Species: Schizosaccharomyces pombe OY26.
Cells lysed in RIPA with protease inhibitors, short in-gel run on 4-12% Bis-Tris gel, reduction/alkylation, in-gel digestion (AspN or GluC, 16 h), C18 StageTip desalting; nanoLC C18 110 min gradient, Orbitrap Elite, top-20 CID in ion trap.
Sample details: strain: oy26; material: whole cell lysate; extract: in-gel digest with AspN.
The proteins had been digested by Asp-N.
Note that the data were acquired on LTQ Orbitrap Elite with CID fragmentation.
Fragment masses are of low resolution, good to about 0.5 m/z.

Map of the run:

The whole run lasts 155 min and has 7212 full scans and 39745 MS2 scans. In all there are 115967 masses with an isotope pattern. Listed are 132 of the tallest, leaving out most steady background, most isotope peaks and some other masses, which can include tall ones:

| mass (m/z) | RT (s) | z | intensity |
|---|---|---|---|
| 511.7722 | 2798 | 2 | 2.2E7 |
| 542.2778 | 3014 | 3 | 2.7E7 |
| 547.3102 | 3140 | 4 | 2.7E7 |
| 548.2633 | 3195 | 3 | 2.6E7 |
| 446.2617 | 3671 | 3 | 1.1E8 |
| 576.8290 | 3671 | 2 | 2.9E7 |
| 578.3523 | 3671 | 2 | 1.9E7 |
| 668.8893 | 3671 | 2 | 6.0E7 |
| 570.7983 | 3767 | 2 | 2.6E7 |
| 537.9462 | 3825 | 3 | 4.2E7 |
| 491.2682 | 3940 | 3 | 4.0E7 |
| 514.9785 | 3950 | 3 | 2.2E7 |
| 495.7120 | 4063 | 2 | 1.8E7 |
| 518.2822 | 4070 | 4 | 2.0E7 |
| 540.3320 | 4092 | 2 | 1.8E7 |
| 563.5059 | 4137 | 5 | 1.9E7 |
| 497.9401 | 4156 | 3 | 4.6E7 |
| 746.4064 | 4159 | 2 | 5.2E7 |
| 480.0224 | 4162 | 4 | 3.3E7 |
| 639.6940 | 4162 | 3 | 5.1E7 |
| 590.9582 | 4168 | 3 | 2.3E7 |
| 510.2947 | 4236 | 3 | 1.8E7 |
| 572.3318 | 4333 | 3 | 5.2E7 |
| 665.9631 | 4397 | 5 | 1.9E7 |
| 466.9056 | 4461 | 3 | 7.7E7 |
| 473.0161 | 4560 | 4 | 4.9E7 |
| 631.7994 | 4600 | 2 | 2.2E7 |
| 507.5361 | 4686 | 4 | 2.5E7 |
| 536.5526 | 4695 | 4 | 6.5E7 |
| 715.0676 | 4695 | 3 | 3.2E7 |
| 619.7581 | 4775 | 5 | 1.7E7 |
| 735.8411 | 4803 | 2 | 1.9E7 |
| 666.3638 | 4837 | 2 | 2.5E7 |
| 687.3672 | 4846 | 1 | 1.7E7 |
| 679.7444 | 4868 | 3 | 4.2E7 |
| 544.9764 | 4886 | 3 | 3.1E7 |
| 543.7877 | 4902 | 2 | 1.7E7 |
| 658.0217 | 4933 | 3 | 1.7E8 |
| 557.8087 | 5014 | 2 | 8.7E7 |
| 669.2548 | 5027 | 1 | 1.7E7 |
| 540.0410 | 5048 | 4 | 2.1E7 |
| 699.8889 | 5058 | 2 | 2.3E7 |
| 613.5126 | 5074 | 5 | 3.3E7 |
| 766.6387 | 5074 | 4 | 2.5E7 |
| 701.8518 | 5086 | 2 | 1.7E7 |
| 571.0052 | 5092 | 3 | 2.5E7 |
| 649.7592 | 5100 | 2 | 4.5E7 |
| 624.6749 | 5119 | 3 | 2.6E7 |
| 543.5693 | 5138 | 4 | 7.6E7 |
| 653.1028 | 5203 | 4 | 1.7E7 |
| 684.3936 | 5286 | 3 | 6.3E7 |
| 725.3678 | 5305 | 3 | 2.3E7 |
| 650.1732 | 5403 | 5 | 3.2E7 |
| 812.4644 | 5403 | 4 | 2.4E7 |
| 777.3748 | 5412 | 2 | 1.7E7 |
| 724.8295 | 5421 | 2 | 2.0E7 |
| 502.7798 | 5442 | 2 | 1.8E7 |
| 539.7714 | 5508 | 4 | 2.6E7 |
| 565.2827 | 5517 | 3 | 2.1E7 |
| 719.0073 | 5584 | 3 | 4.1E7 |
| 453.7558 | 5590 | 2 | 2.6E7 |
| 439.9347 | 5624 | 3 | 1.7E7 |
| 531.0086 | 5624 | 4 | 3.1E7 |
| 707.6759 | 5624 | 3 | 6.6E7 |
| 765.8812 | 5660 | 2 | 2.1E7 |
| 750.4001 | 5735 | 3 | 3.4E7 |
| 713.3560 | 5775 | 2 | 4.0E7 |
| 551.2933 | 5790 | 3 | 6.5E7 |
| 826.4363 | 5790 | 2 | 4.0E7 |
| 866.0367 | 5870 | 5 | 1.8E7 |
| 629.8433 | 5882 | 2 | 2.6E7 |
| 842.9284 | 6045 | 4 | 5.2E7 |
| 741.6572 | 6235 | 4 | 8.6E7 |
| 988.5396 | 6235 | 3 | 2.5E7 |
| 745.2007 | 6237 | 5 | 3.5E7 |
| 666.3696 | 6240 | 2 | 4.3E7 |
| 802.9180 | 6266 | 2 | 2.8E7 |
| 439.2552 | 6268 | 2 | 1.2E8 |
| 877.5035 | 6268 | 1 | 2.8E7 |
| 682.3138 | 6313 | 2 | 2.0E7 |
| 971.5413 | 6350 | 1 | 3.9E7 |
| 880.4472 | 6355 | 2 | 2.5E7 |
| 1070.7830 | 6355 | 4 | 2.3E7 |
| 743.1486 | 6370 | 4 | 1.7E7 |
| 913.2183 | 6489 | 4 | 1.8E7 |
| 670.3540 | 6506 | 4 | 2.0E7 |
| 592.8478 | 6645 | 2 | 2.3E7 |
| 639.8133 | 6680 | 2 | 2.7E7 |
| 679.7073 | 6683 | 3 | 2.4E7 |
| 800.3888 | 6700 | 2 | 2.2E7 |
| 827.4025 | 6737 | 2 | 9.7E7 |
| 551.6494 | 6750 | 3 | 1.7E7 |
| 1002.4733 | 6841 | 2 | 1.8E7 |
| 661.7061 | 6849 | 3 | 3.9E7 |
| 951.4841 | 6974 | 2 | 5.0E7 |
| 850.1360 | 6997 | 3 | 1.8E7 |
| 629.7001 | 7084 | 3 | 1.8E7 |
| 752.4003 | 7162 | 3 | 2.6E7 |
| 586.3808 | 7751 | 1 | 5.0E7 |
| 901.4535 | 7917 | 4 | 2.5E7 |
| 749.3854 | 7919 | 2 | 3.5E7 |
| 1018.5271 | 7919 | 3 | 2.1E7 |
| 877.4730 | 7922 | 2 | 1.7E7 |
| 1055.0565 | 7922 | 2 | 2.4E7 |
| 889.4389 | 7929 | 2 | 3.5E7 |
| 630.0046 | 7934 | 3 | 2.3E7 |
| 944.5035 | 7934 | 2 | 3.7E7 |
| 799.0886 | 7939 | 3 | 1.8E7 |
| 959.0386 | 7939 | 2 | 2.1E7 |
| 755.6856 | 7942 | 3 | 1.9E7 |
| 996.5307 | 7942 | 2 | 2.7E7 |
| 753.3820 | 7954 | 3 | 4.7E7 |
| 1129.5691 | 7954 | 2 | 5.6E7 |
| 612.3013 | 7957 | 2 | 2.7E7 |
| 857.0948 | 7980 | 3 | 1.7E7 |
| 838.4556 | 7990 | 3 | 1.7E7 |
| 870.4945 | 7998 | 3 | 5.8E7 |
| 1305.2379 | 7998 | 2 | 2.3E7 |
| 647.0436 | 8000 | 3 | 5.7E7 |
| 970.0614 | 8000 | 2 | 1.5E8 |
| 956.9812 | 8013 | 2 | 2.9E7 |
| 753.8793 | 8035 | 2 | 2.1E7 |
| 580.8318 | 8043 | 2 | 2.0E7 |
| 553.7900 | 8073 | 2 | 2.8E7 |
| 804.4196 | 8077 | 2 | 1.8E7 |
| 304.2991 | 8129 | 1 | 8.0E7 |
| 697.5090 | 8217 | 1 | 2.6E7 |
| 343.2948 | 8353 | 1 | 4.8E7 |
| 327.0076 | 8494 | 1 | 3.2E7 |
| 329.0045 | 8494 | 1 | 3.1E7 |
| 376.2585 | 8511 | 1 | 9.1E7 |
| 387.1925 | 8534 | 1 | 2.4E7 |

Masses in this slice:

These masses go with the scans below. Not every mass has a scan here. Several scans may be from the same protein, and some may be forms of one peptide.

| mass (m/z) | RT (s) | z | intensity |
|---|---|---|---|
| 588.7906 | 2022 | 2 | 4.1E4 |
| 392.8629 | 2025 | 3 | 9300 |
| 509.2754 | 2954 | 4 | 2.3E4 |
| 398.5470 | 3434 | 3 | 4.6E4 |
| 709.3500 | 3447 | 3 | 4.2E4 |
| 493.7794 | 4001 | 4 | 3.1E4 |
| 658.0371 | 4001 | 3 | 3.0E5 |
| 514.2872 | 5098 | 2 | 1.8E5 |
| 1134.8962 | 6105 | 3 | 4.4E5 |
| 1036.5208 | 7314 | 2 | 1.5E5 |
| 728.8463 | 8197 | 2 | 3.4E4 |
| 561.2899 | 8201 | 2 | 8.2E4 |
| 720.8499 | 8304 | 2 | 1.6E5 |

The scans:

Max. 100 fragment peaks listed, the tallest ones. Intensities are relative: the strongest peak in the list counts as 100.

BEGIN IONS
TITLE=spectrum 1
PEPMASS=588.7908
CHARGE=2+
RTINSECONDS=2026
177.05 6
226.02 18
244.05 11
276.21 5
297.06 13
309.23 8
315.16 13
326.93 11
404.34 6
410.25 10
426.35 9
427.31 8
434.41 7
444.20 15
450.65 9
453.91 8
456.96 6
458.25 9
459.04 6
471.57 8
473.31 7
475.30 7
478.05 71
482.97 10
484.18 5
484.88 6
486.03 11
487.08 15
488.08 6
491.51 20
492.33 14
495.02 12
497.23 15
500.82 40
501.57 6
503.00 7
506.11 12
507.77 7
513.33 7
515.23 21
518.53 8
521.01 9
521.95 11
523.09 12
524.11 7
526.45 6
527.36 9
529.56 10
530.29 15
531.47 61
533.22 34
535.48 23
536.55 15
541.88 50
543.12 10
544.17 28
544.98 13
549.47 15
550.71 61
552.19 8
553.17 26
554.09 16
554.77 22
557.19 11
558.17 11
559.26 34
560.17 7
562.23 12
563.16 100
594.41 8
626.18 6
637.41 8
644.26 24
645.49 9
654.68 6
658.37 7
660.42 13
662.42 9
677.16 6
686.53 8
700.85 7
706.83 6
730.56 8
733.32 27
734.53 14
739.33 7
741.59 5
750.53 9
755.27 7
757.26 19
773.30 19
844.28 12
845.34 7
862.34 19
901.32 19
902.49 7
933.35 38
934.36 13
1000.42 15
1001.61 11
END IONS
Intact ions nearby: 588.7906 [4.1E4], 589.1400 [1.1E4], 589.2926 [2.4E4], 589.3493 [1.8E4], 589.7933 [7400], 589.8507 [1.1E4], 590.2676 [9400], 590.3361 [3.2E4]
Peak identities: y2 (177.05), b2-H2O (226.02), b2 (244.05), y3 (276.21), b3-H2O (297.06), b3 (315.16), y4 (404.34), b4 (444.20), b5-H2O (497.23), b9++ (500.82), b5 (515.23), y10++ (531.47), y5 (533.22), b6-H2O (626.18), b6 (644.26), y6 (662.42), y7 (733.32), b7-H2O (755.27), b7 (773.30), y8 (862.34), b8 (901.32), b8 13C (902.49), y9 (933.35), y9 13C (934.36), b9 (1000.42), b9 13C (1001.61)
Peptide: DKAEAEEKVSA (0.99)
Protein: General negative regulator of transcription subunit 3 (not3, O13870)

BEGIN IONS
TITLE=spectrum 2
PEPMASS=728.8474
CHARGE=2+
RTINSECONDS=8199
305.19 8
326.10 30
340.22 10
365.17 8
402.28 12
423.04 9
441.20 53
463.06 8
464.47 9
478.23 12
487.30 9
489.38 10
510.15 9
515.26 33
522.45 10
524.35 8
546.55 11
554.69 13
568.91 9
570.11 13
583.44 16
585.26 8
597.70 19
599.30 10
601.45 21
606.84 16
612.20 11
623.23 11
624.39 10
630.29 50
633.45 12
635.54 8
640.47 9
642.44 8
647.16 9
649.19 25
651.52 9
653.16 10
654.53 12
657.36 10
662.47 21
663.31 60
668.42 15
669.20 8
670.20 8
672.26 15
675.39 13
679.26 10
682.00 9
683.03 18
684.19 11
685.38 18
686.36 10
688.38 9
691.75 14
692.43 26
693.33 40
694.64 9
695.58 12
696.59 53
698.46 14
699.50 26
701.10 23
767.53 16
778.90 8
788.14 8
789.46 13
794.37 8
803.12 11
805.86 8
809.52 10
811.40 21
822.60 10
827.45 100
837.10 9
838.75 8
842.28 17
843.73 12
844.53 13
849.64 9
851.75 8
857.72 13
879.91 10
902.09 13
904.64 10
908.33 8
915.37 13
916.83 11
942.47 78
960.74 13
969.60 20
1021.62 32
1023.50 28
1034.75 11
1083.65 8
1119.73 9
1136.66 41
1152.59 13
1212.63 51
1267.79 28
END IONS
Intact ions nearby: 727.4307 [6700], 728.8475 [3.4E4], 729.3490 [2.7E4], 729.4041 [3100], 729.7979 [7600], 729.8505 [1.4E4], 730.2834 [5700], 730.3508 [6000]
Peak identities: b2 (305.19), b3 (402.28), a4 (487.30), b4 (515.26), y5-H2O (583.44), y5 (601.45), b5-H2O (612.20), b5 (630.29), y7 (827.45), y8 (942.47), b8 (969.60), b9 (1083.65), y10 (1152.59), b10 (1212.63), y11 (1267.79)
Peptide: (ac)-M(ox)DPIDPELNEIL (0.99)
Protein: Protein farnesyltransferase/geranylgeranyltransferase type-1 subunit alpha (cwp1, O60052)

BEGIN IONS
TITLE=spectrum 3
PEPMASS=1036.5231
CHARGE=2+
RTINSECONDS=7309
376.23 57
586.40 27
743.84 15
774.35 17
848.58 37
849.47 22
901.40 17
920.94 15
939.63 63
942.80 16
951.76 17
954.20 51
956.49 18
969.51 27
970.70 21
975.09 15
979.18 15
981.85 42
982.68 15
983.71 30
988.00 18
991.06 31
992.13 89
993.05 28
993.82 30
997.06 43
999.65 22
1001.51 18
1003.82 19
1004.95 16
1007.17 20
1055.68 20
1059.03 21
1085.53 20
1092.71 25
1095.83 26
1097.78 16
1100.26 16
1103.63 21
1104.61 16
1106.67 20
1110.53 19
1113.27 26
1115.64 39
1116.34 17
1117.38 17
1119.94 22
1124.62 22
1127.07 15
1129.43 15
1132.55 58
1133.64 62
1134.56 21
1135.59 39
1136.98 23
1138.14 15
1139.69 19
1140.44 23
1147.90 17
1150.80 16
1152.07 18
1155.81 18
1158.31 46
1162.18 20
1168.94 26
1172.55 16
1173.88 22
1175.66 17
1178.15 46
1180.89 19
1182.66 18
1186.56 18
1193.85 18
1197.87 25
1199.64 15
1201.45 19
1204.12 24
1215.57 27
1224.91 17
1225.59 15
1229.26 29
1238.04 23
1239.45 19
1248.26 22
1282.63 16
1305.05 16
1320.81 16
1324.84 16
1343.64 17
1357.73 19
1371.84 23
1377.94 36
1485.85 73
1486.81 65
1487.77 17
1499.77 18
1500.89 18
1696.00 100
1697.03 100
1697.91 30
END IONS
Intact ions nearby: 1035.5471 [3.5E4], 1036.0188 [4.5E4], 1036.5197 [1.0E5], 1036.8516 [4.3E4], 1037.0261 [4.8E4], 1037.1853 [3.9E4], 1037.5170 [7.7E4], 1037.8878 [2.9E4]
Peak identities: b3 or y3 (376.23), y5 (586.40), y14++ or b14++ (848.58), y8 (939.63), b8 (969.51), b8 13C (970.70), b9 (1132.55), b11 (1357.73), b12 (1485.85), b12 13C (1486.81), y12 (1499.77), y12 13C (1500.89), y14 (1696.00), y14 13C (1697.03)
Peptide: DPYPVPHYYPQQPLPLF via the M+1 peak (0.99)
Protein: General negative regulator of transcription subunit 3 (not3, O13870)

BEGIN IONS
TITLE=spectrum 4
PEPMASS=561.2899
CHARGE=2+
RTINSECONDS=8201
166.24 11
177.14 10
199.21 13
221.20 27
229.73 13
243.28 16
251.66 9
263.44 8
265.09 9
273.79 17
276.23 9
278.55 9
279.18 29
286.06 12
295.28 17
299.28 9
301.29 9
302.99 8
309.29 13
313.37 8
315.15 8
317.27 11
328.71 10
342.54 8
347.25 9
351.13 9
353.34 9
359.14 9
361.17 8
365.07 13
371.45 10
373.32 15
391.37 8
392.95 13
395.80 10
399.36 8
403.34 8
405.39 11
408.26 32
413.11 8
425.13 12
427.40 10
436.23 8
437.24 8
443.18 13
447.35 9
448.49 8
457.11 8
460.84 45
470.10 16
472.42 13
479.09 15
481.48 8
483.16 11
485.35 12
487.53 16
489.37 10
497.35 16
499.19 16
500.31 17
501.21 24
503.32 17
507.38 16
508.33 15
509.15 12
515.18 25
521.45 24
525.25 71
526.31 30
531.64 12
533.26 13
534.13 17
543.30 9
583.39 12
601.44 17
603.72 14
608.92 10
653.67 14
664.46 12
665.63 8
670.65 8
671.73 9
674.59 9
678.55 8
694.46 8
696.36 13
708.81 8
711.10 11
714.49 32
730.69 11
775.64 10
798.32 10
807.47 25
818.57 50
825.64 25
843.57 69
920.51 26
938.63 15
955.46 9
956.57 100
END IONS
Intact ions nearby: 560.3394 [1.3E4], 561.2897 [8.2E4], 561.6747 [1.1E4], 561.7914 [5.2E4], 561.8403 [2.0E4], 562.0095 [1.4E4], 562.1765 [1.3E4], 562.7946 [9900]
Peak identities: y1 (166.24), b2-H2O (199.21), a3 (276.23), y2 (279.18), a4 (373.32), y3 (408.26), y4 (521.45), b6-H2O (583.39), b6 (601.44), b7-H2O (696.36), b7 (714.49), y7 (818.57), b8 (843.57), b9-H2O (938.63), b9 (956.57)
Peptide: (ac)-SSSPTVLELF (0.99)
Protein: NEDD8-specific protease 1 (nep1, O42980)

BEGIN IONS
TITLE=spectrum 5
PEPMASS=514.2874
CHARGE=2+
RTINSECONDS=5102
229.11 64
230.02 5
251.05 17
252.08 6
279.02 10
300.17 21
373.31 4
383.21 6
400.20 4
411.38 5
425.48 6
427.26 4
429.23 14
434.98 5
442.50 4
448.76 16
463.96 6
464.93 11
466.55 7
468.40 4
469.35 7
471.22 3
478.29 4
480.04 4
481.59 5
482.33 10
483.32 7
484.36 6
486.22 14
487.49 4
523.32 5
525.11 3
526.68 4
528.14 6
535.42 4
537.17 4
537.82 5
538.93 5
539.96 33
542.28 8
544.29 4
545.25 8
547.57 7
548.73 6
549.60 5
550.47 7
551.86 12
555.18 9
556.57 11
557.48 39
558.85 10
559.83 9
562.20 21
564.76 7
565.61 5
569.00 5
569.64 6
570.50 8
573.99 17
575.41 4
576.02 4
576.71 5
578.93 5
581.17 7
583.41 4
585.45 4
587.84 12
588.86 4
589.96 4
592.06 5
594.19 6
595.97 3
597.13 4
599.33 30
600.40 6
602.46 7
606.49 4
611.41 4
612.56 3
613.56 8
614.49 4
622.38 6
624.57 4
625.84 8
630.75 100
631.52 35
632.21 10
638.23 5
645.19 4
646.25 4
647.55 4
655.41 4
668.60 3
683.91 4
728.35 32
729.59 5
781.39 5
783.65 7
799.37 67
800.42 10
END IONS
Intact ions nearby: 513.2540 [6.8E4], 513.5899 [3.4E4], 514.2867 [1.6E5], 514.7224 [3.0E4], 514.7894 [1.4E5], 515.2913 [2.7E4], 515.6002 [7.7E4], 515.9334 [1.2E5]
Peak identities: y2 (229.11), y3 (300.17), y4 (429.23), b8++ (448.76), b4 (486.22), y5 (542.28), b5 (599.33), b5 13C (600.40), y6 (655.41), b6 (728.35), b7-H2O (781.39), b7 (799.37), b7 13C (800.42)
Peptide: DEKIIEAPL (0.99)
Protein: Cell fusion protein cfr1 (cfr1, Q92357)

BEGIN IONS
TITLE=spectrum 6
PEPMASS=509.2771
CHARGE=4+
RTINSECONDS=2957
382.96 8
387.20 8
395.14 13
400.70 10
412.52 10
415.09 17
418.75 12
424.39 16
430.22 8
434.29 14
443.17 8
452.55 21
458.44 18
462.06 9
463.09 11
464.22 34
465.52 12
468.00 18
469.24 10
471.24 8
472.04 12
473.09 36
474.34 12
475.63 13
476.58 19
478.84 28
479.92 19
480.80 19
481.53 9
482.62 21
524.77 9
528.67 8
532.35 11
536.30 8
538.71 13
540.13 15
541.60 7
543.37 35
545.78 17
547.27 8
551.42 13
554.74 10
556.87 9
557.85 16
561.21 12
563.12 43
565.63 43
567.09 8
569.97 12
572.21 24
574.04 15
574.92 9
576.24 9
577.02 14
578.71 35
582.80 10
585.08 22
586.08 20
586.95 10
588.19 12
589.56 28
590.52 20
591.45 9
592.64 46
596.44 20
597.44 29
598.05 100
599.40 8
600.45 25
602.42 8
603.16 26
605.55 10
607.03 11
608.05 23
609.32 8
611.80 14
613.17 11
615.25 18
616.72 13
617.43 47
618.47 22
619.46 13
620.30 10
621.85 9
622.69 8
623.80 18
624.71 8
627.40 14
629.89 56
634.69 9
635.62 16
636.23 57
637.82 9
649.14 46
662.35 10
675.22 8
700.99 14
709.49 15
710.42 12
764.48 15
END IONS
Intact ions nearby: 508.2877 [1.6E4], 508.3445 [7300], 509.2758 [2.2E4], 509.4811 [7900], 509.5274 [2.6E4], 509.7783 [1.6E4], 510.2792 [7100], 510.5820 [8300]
Peak identities: y6++ (382.96), b14+++ (563.12), y5-H2O (599.40), y15+++ (602.42), b5 (615.25), y5 (617.43), y5 13C (618.47), b16+++ (629.89), b11++ (636.23), y6 (764.48)
Peptide: DNRTKQRTAQAFIRVTE (0.99)
Protein: Pre-mRNA-splicing factor spp42 (spp42, O14187)

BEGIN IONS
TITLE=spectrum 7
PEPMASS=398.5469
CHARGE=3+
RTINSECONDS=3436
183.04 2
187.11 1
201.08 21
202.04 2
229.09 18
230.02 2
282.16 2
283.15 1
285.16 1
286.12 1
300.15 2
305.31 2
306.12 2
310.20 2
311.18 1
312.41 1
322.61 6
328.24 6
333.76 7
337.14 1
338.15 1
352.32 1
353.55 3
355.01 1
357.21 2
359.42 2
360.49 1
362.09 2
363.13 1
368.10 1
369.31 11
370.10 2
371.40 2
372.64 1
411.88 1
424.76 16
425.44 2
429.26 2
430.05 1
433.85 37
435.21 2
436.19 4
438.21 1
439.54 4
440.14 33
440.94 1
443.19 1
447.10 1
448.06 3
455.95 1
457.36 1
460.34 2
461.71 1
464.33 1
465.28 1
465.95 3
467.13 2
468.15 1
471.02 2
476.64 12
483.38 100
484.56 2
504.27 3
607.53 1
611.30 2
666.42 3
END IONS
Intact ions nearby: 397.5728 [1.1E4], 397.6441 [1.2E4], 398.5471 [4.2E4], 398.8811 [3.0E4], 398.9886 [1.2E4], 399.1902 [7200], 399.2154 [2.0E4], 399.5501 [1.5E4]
Peak identities: a2 (201.08), b2 (229.09), b3 (328.24), y6++ (333.76), y7++ (369.31), y8-H2O++ (424.76), y8++ (433.85), y9++ (483.38), y6 (666.42)
Peptide: DLVEAPGSHLR (0.99)
Protein: Uncharacterized protein P4H10.19c (SPBP4H10.19c, Q9P7D0)

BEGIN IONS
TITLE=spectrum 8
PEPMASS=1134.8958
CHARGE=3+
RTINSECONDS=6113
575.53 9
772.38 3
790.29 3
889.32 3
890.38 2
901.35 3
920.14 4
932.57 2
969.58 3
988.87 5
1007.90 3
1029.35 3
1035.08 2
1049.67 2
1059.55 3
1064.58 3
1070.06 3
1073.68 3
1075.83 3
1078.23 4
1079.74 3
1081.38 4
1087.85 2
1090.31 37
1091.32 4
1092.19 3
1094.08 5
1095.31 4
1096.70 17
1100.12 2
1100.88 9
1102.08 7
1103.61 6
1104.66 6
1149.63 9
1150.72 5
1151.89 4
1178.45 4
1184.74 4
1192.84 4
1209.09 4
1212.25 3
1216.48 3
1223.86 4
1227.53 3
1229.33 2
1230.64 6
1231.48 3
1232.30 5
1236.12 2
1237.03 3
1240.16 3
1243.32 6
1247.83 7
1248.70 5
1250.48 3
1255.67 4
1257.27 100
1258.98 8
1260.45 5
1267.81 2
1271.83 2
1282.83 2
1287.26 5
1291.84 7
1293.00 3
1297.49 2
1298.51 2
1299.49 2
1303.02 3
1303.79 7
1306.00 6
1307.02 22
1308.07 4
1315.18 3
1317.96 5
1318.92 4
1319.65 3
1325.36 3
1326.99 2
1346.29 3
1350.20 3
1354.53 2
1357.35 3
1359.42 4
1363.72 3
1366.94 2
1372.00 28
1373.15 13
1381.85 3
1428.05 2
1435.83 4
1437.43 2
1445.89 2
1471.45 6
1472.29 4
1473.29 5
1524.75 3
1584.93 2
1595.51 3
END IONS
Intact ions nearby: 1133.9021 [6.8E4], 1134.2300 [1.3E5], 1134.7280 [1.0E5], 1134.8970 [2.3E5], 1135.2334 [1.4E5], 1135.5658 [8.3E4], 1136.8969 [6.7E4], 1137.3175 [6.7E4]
Peak identities: none made
Peptide: unassigned

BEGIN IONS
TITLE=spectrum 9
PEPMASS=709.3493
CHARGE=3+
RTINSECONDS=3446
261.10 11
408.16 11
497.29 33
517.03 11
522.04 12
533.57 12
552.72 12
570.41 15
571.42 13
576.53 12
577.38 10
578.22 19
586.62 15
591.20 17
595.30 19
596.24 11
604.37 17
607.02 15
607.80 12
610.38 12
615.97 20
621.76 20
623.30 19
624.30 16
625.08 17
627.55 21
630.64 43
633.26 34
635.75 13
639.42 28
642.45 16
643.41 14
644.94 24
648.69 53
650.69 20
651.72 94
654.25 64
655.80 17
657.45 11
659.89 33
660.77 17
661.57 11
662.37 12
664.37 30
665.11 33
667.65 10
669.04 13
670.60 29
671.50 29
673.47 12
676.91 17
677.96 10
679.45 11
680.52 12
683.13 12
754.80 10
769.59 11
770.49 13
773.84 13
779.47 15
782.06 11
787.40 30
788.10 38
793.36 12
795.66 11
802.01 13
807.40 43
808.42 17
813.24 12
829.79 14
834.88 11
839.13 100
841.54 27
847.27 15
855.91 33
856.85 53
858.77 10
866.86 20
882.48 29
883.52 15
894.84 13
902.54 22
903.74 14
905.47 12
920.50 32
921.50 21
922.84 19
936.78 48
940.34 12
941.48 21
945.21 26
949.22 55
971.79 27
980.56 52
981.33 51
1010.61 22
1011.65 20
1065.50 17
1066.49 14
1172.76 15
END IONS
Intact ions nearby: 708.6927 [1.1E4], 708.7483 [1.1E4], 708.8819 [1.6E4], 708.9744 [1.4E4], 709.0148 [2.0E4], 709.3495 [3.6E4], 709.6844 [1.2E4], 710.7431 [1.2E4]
Peak identities: y9++ (533.57), b10++ (595.30), y5 (623.30), b16+++ (630.64), y16+++ (633.26), b17+++ (654.25), b11++ (659.89), y13++ (787.40), y7 (807.40), y7 13C (808.42), y14++ (855.91), y15++ (905.47), b16++ (945.21), y16++ (949.22), b17++ (980.56), y9 (1065.50), y9 13C (1066.49)
Peptide: DISVHHNKEEEIARETAF via the M+1 peak (0.99)
Protein: Cell fusion protein cfr1 (cfr1, Q92357)

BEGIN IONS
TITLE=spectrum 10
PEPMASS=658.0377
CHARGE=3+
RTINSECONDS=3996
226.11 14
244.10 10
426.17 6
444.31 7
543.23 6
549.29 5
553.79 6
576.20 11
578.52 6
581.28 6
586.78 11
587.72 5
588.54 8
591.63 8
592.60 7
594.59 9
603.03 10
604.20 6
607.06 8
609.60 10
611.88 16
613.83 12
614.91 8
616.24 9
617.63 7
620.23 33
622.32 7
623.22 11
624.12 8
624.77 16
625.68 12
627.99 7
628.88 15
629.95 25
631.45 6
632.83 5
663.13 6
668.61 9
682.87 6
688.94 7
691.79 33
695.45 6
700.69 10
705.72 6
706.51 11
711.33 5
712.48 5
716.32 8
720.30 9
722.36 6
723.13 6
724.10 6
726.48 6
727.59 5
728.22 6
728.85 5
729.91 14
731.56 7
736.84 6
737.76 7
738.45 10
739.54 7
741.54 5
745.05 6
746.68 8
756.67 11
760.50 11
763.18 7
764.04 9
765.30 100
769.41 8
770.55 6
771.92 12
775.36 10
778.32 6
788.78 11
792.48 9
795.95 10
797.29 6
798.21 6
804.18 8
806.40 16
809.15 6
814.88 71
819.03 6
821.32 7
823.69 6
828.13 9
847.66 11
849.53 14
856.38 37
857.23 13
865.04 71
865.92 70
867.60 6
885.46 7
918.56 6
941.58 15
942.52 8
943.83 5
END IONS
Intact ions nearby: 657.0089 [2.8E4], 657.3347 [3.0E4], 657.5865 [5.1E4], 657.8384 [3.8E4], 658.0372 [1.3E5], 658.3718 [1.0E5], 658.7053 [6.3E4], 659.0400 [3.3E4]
Peak identities: b2-H2O (226.11), b2 (244.10), b4 (444.31), y13++ (691.79), y14++ (765.30), y15++ (814.88), b15++ (828.13), y16++ (865.04), b8 (918.56), y9 (941.58), y9 13C (942.52)
Peptide: DKTVFVNNLPARVVTNKG (0.99)
Protein: Nucleolar protein 12 (nop12, O13741)

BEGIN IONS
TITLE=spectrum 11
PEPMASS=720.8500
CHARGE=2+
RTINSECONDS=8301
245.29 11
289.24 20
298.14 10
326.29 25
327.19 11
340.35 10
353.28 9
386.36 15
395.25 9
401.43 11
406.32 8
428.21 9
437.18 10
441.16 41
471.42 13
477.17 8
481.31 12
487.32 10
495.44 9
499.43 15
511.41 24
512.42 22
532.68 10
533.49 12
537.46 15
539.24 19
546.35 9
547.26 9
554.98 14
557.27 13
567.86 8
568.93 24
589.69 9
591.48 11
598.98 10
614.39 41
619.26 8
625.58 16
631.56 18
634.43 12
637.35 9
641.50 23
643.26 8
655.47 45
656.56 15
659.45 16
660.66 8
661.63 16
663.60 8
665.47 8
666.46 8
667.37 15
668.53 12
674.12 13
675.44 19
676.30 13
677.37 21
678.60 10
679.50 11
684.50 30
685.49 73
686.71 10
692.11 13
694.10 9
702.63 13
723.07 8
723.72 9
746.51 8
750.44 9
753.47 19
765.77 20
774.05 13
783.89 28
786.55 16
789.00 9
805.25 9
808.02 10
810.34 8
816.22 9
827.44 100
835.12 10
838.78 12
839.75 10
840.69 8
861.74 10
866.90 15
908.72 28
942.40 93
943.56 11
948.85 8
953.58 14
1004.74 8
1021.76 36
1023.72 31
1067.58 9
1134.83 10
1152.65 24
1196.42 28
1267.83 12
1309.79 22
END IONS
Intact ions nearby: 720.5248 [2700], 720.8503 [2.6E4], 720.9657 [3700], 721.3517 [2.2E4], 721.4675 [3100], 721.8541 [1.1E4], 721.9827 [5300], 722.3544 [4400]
Compared with scan 2, the neutral mass is about 15.99 Da lighter. Recurring here: scan 2's y7, y8, y10 and y11. Moved by the same mass: that scan's b2 to 289.24, b3 to 386.36, b4 to 499.43, b5 to 614.39, b8 to 953.58.
Peak identities: y2 (245.29), b2 (289.24), b3 (386.36), b4-H2O (481.31), b4 (499.43), b5 (614.39), y7-NH3 (810.34), y7 (827.44), y8 (942.40), y8 13C (943.56), b8 (953.58), b9 (1067.58), y10 (1152.65), b10 (1196.42), y11 (1267.83)
Peptide: (ac)-MDPIDPELNEIL (0.99)
Protein: Protein farnesyltransferase/geranylgeranyltransferase type-1 subunit alpha (cwp1, O60052)

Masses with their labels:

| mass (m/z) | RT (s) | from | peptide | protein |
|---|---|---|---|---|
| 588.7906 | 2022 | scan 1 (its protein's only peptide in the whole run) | DKAEAEEKVSA | not3 (rests on one peptide) |
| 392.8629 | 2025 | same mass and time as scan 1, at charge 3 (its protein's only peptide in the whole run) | DKAEAEEKVSA | not3 (rests on one peptide) |
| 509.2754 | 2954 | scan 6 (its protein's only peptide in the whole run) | DNRTKQRTAQAFIRVTE | spp42 (rests on one peptide) |
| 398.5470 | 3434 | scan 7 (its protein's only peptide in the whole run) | DLVEAPGSHLR | SPBP4H10.19c (rests on one peptide) |
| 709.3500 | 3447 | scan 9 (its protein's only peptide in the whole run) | DISVHHNKEEEIARETAF via the M+1 peak | cfr1 (rests on one peptide) |
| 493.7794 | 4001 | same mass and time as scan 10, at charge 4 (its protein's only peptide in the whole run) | DKTVFVNNLPARVVTNKG | nop12 (rests on one peptide) |
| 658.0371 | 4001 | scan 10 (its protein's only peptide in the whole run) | DKTVFVNNLPARVVTNKG | nop12 (rests on one peptide) |
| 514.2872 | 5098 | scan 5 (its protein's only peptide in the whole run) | DEKIIEAPL | cfr1 (rests on one peptide) |
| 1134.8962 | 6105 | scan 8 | unassigned | - |
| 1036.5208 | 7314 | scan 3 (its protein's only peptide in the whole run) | DPYPVPHYYPQQPLPLF via the M+1 peak | not3 (rests on one peptide) |
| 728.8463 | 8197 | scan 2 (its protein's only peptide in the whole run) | (ac)-M(ox)DPIDPELNEIL | cwp1 (rests on one peptide) |
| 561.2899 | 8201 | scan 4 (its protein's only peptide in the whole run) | (ac)-SSSPTVLELF | nep1 (rests on one peptide) |
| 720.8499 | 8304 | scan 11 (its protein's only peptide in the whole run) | (ac)-MDPIDPELNEIL | cwp1 (rests on one peptide) |

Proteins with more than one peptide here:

- Scans 1 and 3: 2 peptides of General negative regulator of transcription subunit 3 (not3, O13870). These scans cover residues 268-278 and 525-541 of its 640 residues.
- Scans 5 and 9: 2 peptides of Cell fusion protein cfr1 (cfr1, Q92357). These scans cover residues 47-64 and 518-526 of its 620 residues.